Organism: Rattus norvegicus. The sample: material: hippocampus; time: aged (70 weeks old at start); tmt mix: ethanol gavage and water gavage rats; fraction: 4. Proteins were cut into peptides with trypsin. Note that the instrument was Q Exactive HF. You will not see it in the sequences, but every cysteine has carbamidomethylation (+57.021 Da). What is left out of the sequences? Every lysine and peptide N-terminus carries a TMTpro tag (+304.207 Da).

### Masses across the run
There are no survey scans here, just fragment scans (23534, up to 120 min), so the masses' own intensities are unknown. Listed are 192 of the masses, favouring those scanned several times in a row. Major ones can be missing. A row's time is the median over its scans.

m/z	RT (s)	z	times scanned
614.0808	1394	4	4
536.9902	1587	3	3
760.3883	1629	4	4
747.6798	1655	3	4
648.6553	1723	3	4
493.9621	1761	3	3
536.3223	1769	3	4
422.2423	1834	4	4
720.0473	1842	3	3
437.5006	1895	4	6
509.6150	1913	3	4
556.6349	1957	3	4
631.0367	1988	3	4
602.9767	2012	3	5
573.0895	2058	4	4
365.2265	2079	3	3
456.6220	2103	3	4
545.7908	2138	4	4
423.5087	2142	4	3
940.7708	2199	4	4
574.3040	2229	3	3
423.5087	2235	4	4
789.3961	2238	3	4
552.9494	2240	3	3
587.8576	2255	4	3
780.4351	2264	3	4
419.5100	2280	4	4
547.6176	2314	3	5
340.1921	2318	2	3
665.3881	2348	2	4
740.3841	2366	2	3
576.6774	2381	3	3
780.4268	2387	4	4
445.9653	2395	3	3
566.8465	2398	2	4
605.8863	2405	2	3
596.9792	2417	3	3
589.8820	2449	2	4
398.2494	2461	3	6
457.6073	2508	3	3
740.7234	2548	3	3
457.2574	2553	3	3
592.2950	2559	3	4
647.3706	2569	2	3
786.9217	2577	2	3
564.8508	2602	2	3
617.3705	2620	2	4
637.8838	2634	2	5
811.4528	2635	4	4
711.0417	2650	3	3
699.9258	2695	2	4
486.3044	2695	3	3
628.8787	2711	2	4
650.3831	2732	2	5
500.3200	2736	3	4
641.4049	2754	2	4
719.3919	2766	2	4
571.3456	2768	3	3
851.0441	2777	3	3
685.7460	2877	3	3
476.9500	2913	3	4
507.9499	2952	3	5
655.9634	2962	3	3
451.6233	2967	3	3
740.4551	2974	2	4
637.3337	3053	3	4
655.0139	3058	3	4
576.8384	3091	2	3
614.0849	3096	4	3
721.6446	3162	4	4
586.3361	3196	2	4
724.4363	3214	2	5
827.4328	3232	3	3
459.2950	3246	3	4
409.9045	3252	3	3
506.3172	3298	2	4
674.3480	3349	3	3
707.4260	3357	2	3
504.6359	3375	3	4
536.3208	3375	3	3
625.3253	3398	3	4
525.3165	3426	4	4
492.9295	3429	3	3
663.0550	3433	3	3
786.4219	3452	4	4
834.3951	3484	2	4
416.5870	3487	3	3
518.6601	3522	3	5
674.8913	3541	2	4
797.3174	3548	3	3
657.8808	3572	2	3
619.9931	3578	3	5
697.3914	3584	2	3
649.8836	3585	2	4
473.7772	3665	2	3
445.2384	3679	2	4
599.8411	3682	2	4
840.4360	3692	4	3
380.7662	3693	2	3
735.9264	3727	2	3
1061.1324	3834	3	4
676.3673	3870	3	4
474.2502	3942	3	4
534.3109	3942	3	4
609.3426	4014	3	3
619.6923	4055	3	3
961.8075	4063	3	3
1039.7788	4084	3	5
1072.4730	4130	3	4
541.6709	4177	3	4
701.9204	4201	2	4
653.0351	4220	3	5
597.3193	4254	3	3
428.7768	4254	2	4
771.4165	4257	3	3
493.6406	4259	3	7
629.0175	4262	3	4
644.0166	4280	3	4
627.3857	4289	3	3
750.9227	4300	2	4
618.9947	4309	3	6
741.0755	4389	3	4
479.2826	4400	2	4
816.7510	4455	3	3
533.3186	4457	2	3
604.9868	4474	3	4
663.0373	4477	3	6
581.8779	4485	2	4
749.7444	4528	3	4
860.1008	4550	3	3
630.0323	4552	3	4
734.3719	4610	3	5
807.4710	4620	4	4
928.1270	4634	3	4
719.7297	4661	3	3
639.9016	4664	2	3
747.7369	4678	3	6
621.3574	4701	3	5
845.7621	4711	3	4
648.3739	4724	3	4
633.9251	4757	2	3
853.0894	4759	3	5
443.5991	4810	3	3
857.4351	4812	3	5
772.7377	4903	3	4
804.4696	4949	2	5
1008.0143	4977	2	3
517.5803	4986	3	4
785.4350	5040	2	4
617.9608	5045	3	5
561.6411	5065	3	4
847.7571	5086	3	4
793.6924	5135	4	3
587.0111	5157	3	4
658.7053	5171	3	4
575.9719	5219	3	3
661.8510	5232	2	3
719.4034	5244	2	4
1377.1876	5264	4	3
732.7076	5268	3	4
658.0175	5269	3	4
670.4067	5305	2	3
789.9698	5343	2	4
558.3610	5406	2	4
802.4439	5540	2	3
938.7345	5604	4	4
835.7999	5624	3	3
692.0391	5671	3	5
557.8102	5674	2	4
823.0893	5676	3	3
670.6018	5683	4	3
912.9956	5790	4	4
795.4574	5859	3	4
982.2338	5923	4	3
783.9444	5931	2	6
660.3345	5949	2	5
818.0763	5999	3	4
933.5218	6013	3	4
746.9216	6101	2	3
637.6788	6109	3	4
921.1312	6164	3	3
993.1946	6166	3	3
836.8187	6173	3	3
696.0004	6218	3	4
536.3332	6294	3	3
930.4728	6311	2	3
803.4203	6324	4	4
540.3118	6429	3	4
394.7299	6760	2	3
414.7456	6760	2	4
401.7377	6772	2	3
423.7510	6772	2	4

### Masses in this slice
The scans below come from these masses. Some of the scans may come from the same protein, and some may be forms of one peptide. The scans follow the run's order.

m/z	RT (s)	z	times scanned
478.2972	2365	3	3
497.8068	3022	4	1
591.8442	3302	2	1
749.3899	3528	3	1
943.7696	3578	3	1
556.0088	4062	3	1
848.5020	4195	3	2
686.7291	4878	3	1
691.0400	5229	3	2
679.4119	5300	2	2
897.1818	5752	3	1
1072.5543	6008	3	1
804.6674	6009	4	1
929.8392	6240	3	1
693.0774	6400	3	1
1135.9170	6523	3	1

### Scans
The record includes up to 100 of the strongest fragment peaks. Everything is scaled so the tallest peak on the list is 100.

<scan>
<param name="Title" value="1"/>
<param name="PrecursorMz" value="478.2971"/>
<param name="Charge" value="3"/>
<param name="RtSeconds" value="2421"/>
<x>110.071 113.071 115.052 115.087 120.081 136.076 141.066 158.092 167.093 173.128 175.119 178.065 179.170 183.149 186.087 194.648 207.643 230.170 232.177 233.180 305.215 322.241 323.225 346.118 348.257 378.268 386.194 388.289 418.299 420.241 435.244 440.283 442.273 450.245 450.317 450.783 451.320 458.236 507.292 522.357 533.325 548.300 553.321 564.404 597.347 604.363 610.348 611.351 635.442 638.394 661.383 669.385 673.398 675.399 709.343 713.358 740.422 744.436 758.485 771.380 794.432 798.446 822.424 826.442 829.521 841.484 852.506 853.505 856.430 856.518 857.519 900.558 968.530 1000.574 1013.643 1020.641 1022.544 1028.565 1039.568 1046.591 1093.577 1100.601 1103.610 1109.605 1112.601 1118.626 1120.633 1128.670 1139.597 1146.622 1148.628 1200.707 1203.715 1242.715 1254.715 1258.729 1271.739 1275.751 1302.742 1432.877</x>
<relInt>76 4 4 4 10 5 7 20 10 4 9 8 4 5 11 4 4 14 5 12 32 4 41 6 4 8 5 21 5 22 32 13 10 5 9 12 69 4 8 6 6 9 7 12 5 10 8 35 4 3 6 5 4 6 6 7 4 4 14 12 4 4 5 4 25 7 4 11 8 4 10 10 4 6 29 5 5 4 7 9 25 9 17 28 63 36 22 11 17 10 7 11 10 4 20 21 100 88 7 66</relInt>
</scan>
Peptide call: HQVEALK (fairly high, 85%)
Annotated peaks: 451.320 y1, 564.404 y2, 635.442 y3, 442.273 b1, 798.446 b4, 435.244 b5(2+), 1432.877 precursor, 110.071 Imm-H, 305.215 intact tag

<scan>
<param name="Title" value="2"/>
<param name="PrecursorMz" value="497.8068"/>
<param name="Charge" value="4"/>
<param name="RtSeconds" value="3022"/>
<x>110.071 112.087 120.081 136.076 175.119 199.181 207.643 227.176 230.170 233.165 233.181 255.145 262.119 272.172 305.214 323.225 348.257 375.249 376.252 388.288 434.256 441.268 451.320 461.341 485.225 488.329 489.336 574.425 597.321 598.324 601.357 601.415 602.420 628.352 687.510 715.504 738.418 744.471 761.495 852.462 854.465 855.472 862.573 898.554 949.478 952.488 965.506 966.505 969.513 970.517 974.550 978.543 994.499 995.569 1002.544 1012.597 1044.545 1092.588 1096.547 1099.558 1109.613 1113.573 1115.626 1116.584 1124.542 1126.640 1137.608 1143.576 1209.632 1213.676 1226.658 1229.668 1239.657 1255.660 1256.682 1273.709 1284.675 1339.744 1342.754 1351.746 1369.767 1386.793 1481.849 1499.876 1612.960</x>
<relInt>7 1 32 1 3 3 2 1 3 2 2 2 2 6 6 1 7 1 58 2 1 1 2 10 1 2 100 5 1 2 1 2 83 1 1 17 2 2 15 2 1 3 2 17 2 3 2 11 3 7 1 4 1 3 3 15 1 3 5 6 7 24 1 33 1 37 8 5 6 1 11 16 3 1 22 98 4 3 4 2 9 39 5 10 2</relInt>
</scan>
Peptide call: AILIFNNHGKPR (high, 99%)
Annotated peaks: 175.119 y1, 272.172 y2, 761.495 y4, 898.554 y5, 1012.597 y6, 1126.640 y7, 1273.709 y8, 1386.793 y9, 1499.876 y10, 1612.960 y11, 376.252 b1, 489.336 b2, 602.420 b3, 715.504 b4, 862.573 b5, 255.145 y2-17, 744.471 y4-17, 441.268 y5-17(2+), 995.569 y6-17, 1109.613 y7-17, 1256.682 y8-17, 1369.767 y9-17, 348.257 a1, 461.341 a2, 574.425 a3, 687.510 a4, 199.181 int(IL-28), 227.176 int(IL), 262.119 int(FN), 110.071 Imm-H, 112.087 Imm-R-17, 120.081 Imm-F, 305.214 intact tag

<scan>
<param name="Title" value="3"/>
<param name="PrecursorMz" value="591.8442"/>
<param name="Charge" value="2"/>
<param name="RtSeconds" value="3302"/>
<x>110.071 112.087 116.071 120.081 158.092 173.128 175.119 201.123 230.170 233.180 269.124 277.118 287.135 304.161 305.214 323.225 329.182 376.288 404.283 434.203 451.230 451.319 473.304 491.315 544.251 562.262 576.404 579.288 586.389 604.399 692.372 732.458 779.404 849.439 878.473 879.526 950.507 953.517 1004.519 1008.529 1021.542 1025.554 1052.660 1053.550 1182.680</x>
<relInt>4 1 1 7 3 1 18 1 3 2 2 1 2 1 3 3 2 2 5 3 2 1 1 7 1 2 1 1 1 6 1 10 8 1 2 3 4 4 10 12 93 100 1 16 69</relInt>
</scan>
Peptide call: VSIQFER (high, 99%)
Annotated peaks: 175.119 y1, 304.161 y2, 451.230 y3, 579.288 y4, 692.372 y5, 779.404 y6, 404.283 b1, 491.315 b2, 604.399 b3, 732.458 b4, 879.526 b5, 158.092 y1-17, 287.135 y2-17, 434.203 y3-17, 562.262 y4-17, 473.304 b2-18, 586.389 b3-18, 376.288 a1, 576.404 a3, 1182.680 precursor, 112.087 Imm-R-17, 120.081 Imm-F, 305.214 intact tag

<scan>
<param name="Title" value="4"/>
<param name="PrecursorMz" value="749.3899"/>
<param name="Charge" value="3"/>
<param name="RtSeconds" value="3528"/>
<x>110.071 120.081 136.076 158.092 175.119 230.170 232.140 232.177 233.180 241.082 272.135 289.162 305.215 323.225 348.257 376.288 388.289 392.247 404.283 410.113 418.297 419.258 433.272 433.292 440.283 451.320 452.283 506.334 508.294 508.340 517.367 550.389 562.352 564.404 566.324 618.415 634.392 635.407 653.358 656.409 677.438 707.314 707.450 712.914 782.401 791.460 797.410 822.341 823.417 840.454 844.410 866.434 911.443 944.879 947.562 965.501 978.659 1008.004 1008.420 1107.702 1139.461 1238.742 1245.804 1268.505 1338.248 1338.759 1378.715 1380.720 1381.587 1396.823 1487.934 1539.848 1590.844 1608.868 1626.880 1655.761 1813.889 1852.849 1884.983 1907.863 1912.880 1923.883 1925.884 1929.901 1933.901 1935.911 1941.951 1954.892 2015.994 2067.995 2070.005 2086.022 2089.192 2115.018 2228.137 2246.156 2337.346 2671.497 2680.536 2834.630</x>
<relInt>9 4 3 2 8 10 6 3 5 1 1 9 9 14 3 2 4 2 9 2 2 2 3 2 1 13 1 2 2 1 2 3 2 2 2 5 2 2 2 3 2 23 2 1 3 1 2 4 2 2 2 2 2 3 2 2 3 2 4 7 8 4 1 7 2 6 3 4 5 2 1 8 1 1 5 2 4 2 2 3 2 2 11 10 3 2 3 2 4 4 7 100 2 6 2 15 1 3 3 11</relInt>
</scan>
Peptide call: QKIEMWDSMQEGR (high, 99%)
Annotated peaks: 175.119 y1, 232.140 y2, 707.314 y6, 822.341 y7, 1008.420 y8, 1139.461 y9, 1268.505 y10, 1381.587 y11, 1813.889 y12, 433.272 b1, 433.292 b2(2+), 978.659 b3, 1107.702 b4, 1238.742 b5, 712.914 b6(2+), 1539.848 b7, 1626.880 b8, 158.092 y1-17, 1608.868 b8-18, 2246.156 precursor, 305.215 intact tag

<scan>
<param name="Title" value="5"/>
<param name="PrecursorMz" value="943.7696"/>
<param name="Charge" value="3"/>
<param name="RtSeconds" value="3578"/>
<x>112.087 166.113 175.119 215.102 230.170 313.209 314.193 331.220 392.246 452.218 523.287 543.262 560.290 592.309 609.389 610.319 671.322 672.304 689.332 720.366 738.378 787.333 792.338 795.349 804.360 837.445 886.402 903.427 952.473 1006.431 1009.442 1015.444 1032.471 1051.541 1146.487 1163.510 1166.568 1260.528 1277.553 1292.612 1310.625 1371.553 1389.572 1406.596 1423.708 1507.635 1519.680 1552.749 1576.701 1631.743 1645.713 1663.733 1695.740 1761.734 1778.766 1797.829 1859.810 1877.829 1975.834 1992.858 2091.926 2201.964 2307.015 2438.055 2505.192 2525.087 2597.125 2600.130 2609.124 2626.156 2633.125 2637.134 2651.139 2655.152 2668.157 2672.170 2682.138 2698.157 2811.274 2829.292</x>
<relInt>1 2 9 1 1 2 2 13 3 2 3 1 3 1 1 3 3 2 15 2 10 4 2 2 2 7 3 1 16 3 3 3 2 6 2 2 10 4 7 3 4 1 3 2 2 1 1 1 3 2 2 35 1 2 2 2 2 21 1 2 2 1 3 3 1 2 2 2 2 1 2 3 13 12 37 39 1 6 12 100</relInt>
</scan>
Peptide call: SMSQVDVDSGIENMEVDENDRR (high, 99%)
Annotated peaks: 175.119 y1, 331.220 y2, 166.113 y2(2+), 560.290 y4, 689.332 y5, 804.360 y6, 903.427 y7, 452.218 y7(2+), 1032.471 y8, 1163.510 y9, 1277.553 y10, 1406.596 y11, 1519.680 y12, 1576.701 y13, 1663.733 y14, 1778.766 y15, 1877.829 y16, 1992.858 y17, 2091.926 y18, 2307.015 y20, 2438.055 y21, 392.246 b1, 523.287 b2, 610.319 b3, 738.378 b4, 837.445 b5, 952.473 b6, 1051.541 b7, 1166.568 b8, 1310.625 b10, 1423.708 b11, 1552.749 b12, 1797.829 b14, 313.209 y2-18, 314.193 y2-17, 543.262 y4-17, 671.322 y5-18, 672.304 y5-17, 787.333 y6-17, 886.402 y7-17, 1015.444 y8-17, 1146.487 y9-17, 1260.528 y10-17, 1389.572 y11-17, 1645.713 y14-18, 1761.734 y15-17, 1859.810 y16-18, 1975.834 y17-17, 2201.964 y19-18, 592.309 b3-18, 720.366 b4-18, 1292.612 b10-18, 2829.292 precursor, 215.102 int(VD), 112.087 Imm-R-17

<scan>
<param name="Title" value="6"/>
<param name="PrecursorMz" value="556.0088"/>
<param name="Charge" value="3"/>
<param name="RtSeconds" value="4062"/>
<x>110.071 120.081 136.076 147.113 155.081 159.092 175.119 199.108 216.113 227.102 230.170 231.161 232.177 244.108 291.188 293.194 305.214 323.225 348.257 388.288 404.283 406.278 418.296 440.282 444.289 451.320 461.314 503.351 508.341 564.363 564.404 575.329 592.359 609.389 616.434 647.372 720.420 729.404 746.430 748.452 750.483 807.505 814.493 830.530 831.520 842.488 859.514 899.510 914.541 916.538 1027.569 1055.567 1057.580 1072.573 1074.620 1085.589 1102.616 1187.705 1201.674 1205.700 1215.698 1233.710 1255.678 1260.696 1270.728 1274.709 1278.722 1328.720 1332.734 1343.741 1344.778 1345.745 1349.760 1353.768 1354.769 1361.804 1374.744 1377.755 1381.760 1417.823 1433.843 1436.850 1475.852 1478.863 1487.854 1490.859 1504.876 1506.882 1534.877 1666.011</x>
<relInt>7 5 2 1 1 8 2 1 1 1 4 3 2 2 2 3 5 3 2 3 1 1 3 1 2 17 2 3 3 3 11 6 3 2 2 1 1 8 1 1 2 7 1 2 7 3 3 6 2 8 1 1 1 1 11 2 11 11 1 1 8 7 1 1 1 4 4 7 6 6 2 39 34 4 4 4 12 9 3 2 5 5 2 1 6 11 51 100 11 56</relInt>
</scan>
Peptide call: RMPGIGWLK (high, 99%)
Annotated peaks: 451.320 y1, 564.404 y2, 750.483 y3, 807.505 y4, 1205.700 y8, 461.314 b1, 231.161 b1(2+), 592.359 b2, 746.430 b4, 859.514 b5, 916.538 b6, 1102.616 b7, 1215.698 b8, 575.329 b2-17, 729.404 b4-17, 842.488 b5-17, 899.510 b6-17, 1085.589 b7-17, 564.363 a2, 831.520 a5, 1074.620 a7, 1187.705 a8, 1666.011 precursor, 159.092 Imm-W, 305.214 intact tag

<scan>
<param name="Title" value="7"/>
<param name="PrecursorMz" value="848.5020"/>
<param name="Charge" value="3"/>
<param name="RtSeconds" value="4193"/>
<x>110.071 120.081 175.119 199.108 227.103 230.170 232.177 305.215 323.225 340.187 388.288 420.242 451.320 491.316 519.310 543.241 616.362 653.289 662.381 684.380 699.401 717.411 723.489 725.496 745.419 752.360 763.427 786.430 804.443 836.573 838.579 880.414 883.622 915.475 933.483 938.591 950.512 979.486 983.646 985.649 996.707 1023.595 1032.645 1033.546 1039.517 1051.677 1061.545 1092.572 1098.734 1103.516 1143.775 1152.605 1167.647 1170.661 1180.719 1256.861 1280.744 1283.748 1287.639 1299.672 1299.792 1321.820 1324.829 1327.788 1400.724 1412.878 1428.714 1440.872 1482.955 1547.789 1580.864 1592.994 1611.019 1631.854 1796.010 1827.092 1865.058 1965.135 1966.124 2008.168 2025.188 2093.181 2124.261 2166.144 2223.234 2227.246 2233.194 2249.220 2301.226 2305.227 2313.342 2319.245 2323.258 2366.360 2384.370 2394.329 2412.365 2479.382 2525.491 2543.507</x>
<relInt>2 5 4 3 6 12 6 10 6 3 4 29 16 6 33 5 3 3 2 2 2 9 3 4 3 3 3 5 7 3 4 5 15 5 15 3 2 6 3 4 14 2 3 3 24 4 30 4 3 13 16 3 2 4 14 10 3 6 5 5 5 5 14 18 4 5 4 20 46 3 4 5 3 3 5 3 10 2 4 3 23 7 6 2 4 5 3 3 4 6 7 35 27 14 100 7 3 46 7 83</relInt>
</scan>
Peptide call: DVPTSEQPELFLKK (high, 99%)
Annotated peaks: 451.320 y1, 883.622 y2, 996.707 y3, 1143.775 y4, 1256.861 y5, 1482.955 y7, 1611.019 y8, 1827.092 y10, 2025.188 y12, 2124.261 y13, 420.242 b1, 519.310 b2, 616.362 b3, 717.411 b4, 804.443 b5, 933.483 b6, 1061.545 b7, 1287.639 b9, 1400.724 b10, 1547.789 b11, 2093.181 b13, 1592.994 y8-18, 2008.168 y12-17, 699.401 b4-18, 786.430 b5-18, 915.475 b6-18, 491.316 a2, 1033.546 a7, 2543.507 precursor, 340.187 int(PEL), 543.241 int(PTSEQ), 1032.645 int(PELFLK), 120.081 Imm-F, 305.215 intact tag
Likely also present: SNKLEFLPEEIGQM(ox)QR (3+), giving 175.119 y1, 938.591 b3, 1051.677 b4, 1103.516 y9, 1180.719 b5, 1327.788 b6, 1440.872 b7, 1796.010 b10, 1966.124 b12

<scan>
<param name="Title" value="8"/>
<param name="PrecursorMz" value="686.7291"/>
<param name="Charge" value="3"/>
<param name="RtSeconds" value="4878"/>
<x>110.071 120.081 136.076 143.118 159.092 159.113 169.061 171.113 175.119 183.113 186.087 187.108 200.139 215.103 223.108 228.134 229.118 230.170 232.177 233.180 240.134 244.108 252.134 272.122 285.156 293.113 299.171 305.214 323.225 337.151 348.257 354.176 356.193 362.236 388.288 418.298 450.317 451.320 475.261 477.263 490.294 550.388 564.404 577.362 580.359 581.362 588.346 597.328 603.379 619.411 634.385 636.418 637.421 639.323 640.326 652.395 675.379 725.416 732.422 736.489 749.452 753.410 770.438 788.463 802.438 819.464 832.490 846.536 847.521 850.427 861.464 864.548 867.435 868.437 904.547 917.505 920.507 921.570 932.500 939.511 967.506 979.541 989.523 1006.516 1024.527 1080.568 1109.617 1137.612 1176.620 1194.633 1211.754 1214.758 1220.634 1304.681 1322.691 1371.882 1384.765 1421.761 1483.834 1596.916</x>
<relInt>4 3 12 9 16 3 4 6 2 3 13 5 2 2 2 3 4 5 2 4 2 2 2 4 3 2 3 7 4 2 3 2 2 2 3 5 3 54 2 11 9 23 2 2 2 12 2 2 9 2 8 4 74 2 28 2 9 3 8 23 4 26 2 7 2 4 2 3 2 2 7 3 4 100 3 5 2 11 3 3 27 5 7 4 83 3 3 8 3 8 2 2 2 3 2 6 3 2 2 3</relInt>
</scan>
Peptide call: GDYLDVGIGQVSVK (high, 99%)
Annotated peaks: 451.320 y1, 550.388 y2, 637.421 y3, 736.489 y4, 864.548 y5, 921.570 y6, 362.236 b1, 477.263 b2, 640.326 b3, 753.410 b4, 868.437 b5, 967.506 b6, 1024.527 b7, 1137.612 b8, 1194.633 b9, 1322.691 b10, 1421.761 b11, 619.411 y3-18, 846.536 y5-18, 847.521 y5-17, 904.547 y6-17, 850.427 b5-18, 1006.516 b7-18, 1176.620 b9-18, 1304.681 b10-18, 725.416 a4, 939.511 a6, 1109.617 a8, 143.118 int(GI-28), 159.113 int(VS-28), 171.113 int(GI), 186.087 int(GQ), 187.108 int(VS), 200.139 int(QV-28), 215.103 int(DV), 228.134 int(QV), 229.118 int(LD), 272.122 int(DVG), 285.156 int(GQV), 299.171 int(IGQ), 356.193 int(GIGQ), 136.076 Imm-Y, 305.214 intact tag
Likely also present: LYPATEYEISLNSVR (3+), giving 175.119 y1, 475.261 y4, 581.362 b2, 588.346 y5, 675.379 y6, 749.452 b4, 788.463 y7, 917.505 y8, 979.541 b6, 1080.568 y9

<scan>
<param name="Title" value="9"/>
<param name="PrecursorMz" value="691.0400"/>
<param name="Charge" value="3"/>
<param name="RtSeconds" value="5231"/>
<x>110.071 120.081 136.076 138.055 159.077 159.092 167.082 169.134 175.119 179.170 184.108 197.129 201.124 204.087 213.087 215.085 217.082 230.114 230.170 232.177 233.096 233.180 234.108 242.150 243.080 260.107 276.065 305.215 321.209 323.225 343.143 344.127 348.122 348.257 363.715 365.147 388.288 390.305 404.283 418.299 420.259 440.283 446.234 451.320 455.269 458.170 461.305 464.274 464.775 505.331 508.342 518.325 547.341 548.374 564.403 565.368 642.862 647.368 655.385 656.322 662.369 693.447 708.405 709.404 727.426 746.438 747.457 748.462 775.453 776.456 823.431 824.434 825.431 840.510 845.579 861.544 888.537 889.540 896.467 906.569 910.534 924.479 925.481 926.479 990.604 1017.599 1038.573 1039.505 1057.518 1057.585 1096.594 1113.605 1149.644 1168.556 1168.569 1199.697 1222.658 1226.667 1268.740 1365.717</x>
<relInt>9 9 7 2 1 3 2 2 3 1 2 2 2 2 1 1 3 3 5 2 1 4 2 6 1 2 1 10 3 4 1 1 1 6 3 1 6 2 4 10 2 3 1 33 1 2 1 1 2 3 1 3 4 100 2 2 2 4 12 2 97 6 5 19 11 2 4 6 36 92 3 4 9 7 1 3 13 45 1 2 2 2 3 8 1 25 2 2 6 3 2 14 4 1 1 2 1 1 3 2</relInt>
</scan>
Peptide call: LEDIIQMTDCPK (high, 99%)
Annotated peaks: 451.320 y1, 548.374 y2, 708.405 y3, 823.431 y4, 924.479 y5, 418.299 b1, 547.341 b2, 662.369 b3, 775.453 b4, 888.537 b5, 390.305 a1, 747.457 a4, 348.122 int(MTD), 305.215 intact tag

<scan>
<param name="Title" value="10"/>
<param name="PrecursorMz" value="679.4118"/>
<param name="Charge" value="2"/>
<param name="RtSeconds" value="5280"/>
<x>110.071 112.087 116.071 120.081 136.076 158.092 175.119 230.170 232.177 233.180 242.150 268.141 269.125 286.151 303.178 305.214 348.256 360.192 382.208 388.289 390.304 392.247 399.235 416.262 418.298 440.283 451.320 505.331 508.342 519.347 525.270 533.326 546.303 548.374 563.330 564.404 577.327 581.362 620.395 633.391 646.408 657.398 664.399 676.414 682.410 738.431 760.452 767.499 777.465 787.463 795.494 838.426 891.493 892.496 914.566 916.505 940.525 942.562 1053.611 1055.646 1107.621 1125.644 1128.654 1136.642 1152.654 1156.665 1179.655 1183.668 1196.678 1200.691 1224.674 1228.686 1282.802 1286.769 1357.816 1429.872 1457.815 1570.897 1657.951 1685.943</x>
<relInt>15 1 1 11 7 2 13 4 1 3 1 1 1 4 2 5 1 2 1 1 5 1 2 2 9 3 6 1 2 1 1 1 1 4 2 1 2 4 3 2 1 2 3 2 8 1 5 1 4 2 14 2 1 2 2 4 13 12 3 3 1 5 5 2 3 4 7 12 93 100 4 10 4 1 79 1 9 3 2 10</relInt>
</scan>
Peptide call: IYTLFLQR (high, 99%)
Annotated peaks: 175.119 y1, 303.178 y2, 416.262 y3, 563.330 y4, 676.414 y5, 777.465 y6, 940.525 y7, 418.298 b1, 581.362 b2, 682.410 b3, 795.494 b4, 942.562 b5, 1055.646 b6, 158.092 y1-17, 286.151 y2-17, 399.235 y3-17, 546.303 y4-17, 664.399 b3-18, 390.304 a1, 767.499 a4, 914.566 a5, 1357.816 precursor, 525.270 int(YTLF), 112.087 Imm-R-17, 120.081 Imm-F, 136.076 Imm-Y, 305.214 intact tag
Likely also present: DLLNMYIETEGK (3+), giving 451.320 y1, 508.342 y2, 533.326 b2, 646.408 b3, 738.431 y4, 760.452 b4, 891.493 b5

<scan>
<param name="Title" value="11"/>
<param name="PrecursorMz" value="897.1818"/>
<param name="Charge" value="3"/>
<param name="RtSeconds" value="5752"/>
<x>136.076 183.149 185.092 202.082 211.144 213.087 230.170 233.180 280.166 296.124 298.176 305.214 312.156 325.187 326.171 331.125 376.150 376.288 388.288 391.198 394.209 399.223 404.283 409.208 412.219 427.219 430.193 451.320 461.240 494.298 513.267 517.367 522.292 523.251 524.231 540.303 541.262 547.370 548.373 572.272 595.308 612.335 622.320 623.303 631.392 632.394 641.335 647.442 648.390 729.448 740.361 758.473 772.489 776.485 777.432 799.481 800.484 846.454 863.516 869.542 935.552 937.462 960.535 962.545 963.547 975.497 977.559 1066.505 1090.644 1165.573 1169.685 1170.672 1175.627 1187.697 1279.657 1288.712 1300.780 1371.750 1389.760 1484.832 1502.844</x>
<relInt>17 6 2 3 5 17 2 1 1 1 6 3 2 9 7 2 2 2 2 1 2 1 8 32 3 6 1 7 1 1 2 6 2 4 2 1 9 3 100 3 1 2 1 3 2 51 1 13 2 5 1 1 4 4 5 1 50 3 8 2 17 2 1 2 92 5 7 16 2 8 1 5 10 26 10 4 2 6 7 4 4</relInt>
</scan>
Peptide call: VLDPAYPDITLPLNSEVPK (high, 99%)
Annotated peaks: 451.320 y1, 548.373 y2, 647.442 y3, 776.485 y4, 863.516 y5, 977.559 y6, 1090.644 y7, 1187.697 y8, 1300.780 y9, 404.283 b1, 517.367 b2, 632.394 b3, 729.448 b4, 800.484 b5, 963.547 b6, 1175.627 b8, 1288.712 b9, 1389.760 b10, 1502.844 b11, 758.473 y4-18, 960.535 y6-17, 1169.685 y8-18, 1170.672 y8-17, 1371.750 b10-18, 1484.832 b11-18, 376.288 a1, 772.489 a5, 935.552 a6, 183.149 int(LP-28), 185.092 int(DP-28), 202.082 int(NS), 211.144 int(LP), 213.087 int(DP), 325.187 int(PLN), 326.171 int(LDP), 331.125 int(NSE), 376.150 int(YPD), 412.219 int(PLNS), 427.219 int(PDIT), 430.193 int(NSEV), 540.303 int(PDITL), 541.262 int(PLNSE), 136.076 Imm-Y, 305.214 intact tag

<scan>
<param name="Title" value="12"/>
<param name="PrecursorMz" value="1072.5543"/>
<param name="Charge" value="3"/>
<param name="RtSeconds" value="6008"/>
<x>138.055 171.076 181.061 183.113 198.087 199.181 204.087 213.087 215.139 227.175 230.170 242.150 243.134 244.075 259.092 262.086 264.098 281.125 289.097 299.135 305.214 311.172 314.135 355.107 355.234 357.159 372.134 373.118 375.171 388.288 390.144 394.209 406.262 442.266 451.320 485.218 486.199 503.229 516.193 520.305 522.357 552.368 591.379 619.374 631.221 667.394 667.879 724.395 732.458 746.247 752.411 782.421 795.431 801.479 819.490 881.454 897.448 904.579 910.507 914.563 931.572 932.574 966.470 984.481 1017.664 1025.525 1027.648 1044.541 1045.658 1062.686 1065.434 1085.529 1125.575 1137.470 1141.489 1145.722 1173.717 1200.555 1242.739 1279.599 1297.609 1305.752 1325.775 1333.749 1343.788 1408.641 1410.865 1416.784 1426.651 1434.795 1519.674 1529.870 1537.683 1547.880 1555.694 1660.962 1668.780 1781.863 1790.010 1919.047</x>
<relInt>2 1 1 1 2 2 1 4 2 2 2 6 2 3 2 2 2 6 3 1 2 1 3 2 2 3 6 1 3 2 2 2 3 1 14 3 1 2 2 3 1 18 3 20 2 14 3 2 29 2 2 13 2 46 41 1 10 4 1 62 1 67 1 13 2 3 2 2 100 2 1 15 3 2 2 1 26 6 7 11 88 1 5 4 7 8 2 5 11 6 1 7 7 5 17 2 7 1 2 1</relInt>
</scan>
Peptide call: TGGVLSLIQCTLIEEPDTSDDDTK (high, 99%)
Annotated peaks: 451.320 y1, 552.368 y2, 667.394 y3, 782.421 y4, 897.448 y5, 984.481 y6, 1085.529 y7, 1200.555 y8, 1297.609 y9, 1426.651 y10, 1555.694 y11, 1668.780 y12, 1781.863 y13, 406.262 b1, 520.305 b3, 619.374 b4, 732.458 b5, 819.490 b6, 932.574 b7, 1045.658 b8, 1173.717 b9, 1333.749 b10, 1434.795 b11, 1547.880 b12, 1660.962 b13, 1790.010 b14, 1919.047 b15, 966.470 y6-18, 1279.599 y9-18, 1408.641 y10-18, 1537.683 y11-18, 801.479 b6-18, 914.563 b7-18, 1027.648 b8-18, 1416.784 b11-18, 1529.870 b12-18, 591.379 a4, 904.579 a7, 1017.664 a8, 1145.722 a9, 1305.752 a10, 199.181 int(LI-28), 213.087 int(PD), 215.139 int(TL), 227.175 int(LI), 242.150 int(IQ), 243.134 int(IE), 244.075 int(CT-18), 259.092 int(EE), 262.086 int(CT), 289.097 int(QC), 314.135 int(PDT), 355.234 int(LIQ), 357.159 int(CTL-18), 372.134 int(QCT-18), 375.171 int(CTL), 390.144 int(QCT), 442.266 int(SLIQ), 503.229 int(IQCT), 516.193 int(PDTSD), 631.221 int(PDTSDD), 305.214 intact tag

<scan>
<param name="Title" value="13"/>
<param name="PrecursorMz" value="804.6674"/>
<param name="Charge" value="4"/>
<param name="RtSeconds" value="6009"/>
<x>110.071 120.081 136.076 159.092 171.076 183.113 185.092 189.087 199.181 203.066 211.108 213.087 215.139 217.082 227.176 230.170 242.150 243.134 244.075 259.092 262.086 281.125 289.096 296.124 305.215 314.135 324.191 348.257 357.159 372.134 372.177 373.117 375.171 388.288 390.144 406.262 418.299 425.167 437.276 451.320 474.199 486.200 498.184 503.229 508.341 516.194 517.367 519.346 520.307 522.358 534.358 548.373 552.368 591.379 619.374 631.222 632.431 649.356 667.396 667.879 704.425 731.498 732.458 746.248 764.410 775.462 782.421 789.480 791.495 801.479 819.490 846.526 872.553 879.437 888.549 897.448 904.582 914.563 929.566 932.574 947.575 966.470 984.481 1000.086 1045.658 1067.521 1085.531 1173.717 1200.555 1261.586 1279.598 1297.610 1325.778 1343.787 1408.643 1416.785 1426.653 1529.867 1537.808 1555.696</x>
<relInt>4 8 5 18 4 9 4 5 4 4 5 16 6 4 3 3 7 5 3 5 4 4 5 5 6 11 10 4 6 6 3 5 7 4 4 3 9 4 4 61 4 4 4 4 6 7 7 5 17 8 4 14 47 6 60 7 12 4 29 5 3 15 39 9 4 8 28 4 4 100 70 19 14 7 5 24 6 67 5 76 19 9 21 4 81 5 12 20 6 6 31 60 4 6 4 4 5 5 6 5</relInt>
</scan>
Same neutral mass as scan 12, in a different charge state and at about the same time. Shared peaks include scan 12's y4, y5, y6, y7, y8, y9, y10 and y11.
Peptide call: TGGVLSLIQCTLIEEPDTSDDDTK (high, 99%)
Annotated peaks: 451.320 y1, 552.368 y2, 667.396 y3, 782.421 y4, 897.448 y5, 984.481 y6, 1085.531 y7, 1200.555 y8, 1297.610 y9, 1426.653 y10, 1555.696 y11, 406.262 b1, 520.307 b3, 619.374 b4, 732.458 b5, 819.490 b6, 932.574 b7, 1045.658 b8, 1173.717 b9, 534.358 y2-18, 764.410 y4-18, 879.437 y5-18, 966.470 y6-18, 1067.521 y7-18, 1279.598 y9-18, 1408.643 y10-18, 801.479 b6-18, 914.563 b7-18, 1416.785 b11-18, 1529.867 b12-18, 591.379 a4, 791.495 a6, 904.582 a7, 171.076 int(TS-18), 185.092 int(PD-28), 189.087 int(TS), 199.181 int(LI-28), 203.066 int(SD), 213.087 int(PD), 215.139 int(TL), 217.082 int(DT), 227.176 int(LI), 242.150 int(IQ), 243.134 int(IE), 244.075 int(CT-18), 259.092 int(EE), 262.086 int(CT), 289.096 int(QC), 296.124 int(PDT-18), 314.135 int(PDT), 357.159 int(CTL-18), 372.134 int(QCT-18), 372.177 int(IEE), 375.171 int(CTL), 390.144 int(QCT), 503.229 int(IQCT), 516.194 int(PDTSD), 631.222 int(PDTSDD), 305.215 intact tag

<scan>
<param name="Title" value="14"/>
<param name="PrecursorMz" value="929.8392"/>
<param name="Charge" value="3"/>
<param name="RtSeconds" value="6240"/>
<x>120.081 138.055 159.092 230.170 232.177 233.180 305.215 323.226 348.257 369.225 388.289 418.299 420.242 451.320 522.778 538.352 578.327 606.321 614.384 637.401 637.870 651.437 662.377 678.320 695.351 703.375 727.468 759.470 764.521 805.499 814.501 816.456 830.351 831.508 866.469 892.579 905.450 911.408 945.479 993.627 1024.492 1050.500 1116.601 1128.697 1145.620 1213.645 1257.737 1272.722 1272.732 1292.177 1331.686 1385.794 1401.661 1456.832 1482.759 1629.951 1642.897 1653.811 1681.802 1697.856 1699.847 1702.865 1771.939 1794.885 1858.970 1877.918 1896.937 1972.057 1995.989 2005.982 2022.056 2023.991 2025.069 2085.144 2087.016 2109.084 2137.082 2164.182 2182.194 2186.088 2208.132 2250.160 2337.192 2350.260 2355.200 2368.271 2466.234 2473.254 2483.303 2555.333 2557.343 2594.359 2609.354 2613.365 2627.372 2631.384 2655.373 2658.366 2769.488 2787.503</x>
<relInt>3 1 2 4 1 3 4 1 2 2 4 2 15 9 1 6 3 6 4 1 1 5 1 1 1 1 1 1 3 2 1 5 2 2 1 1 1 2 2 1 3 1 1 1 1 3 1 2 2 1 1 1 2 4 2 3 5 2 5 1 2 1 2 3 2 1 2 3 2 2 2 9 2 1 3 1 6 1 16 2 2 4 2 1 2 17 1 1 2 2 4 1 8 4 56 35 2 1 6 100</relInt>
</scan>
Peptide call: unidentified

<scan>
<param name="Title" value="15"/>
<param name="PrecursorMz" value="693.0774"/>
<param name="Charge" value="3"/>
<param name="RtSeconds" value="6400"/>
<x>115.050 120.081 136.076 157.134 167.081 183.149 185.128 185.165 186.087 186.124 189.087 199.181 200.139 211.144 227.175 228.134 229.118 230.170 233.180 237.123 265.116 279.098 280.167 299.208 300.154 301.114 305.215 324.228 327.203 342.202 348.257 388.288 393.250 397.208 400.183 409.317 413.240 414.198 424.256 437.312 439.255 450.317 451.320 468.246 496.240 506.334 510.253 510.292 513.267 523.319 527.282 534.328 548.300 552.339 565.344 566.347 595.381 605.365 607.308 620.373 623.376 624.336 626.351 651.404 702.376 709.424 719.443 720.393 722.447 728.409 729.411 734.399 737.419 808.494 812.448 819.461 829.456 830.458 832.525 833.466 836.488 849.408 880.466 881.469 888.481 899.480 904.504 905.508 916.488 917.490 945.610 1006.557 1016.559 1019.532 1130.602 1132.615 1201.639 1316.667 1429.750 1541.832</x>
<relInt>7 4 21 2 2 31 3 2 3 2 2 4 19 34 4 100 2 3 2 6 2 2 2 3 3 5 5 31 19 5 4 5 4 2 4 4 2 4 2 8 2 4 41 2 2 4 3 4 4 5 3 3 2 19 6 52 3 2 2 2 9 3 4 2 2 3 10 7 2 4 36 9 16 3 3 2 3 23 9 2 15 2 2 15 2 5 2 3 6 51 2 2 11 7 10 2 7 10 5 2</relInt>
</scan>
Peptide call: AFPVLLLDAVPWYLR (fairly high, 90%)
Annotated peaks: 734.399 y5, 833.466 y6, 904.504 y7, 1019.532 y8, 1132.615 y9, 523.319 b2, 620.373 b3, 719.443 b4, 832.525 b5, 945.610 b6, 348.257 a1, 120.081 Imm-F, 136.076 Imm-Y, 305.215 intact tag

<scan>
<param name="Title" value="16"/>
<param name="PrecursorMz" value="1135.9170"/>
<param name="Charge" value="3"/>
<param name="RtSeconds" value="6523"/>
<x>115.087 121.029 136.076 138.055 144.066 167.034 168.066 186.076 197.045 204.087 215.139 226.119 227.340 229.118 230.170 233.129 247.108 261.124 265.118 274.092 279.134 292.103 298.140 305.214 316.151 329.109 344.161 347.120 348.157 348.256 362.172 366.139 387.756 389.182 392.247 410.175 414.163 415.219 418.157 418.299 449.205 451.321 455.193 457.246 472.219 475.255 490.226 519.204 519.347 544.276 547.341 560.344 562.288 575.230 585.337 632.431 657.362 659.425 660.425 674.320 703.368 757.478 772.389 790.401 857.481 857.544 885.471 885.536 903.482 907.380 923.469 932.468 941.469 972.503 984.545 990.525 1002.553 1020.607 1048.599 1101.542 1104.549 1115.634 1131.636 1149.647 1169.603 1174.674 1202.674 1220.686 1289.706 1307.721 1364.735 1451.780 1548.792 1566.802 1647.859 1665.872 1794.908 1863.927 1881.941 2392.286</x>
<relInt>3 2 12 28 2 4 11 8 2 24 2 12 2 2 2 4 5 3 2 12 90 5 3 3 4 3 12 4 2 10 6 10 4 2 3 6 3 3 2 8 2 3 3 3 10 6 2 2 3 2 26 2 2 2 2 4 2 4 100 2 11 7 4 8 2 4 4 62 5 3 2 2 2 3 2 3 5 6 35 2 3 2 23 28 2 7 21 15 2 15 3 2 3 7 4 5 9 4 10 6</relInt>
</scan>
Peptide call: LELPQYTASGSDVESPYTLIDSLVLMPY (high, 99%)
Annotated peaks: 279.134 y2, 410.175 y3, 418.299 b1, 547.341 b2, 660.425 b3, 757.478 b4, 885.536 b5, 1048.599 b6, 1149.647 b7, 1220.686 b8, 1307.721 b9, 1364.735 b10, 1451.780 b11, 1566.802 b12, 1665.872 b13, 1794.908 b14, 1881.941 b15, 261.124 y2-18, 1131.636 b7-18, 1202.674 b8-18, 1289.706 b9-18, 1548.792 b12-18, 1647.859 b13-18, 1863.927 b15-18, 519.347 a2, 632.431 a3, 857.544 a5, 1020.607 a6, 215.139 int(TL), 226.119 int(PQ), 229.118 int(VE), 247.108 int(YT-18), 265.118 int(YT), 298.140 int(VES-18), 316.151 int(VES), 344.161 int(PYT-18), 347.120 int(SGSD), 348.157 int(SPY), 362.172 int(PYT), 389.182 int(PQY), 415.219 int(DSLV), 449.205 int(SPYT), 475.255 int(PYTL), 490.226 int(PQYT), 703.368 int(PYTLID), 136.076 Imm-Y, 305.214 intact tag

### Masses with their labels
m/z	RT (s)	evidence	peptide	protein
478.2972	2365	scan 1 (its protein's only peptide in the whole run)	HQVEALK	Tmco3 (rests on one peptide)
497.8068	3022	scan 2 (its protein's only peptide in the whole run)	AILIFNNHGKPR	Ap3s1 (rests on one peptide)
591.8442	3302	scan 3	VSIQFER	Pigt
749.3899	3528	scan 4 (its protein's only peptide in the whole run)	QKIEMWDSMQEGR	Selenos (rests on one peptide)
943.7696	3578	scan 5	SMSQVDVDSGIENMEVDENDRR	Ube4b
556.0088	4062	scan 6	RMPGIGWLK	Atcay
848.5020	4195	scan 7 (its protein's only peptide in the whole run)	DVPTSEQPELFLKK	Ppp2r5e (rests on one peptide)
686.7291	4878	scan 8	GDYLDVGIGQVSVK	Ddhd2
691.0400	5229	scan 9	LEDIIQMTDCPK	Rasgrf2
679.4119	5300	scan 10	IYTLFLQR	Ddhd2
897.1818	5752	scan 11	VLDPAYPDITLPLNSEVPK	Ube4b
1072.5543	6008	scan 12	TGGVLSLIQCTLIEEPDTSDDDTK	Rasgrf2
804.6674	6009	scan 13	TGGVLSLIQCTLIEEPDTSDDDTK	Rasgrf2
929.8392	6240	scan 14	not assigned	-
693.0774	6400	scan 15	AFPVLLLDAVPWYLR	Pigt
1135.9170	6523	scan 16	LELPQYTASGSDVESPYTLIDSLVLMPY	Lamb1

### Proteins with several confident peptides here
- Scans 3 and 15: 2 peptides of Phosphatidylinositol glycan anchor biosynthesis, class T (Pigt, A0A8I6GIH3). These scans cover residues 382-396 and 489-495 of its 625 residues.
- Scans 5 and 11: 2 peptides of Ubiquitin conjugation factor E4 (Ube4b, A0A8I6GAW9). These scans cover residues 116-137 and 943-961 of its 1388 residues.
- Scans 8 and 10: 2 peptides of DDHD domain containing 2 (Ddhd2, D3ZJ91). These scans cover residues 330-337 and 467-480 of its 699 residues.
- Scans 9, 12 and 13: 2 peptides of Ras-specific guanine nucleotide-releasing factor 2 (Rasgrf2, Q99JE4). These scans cover residues 518-541 and 936-947 of its 1190 residues.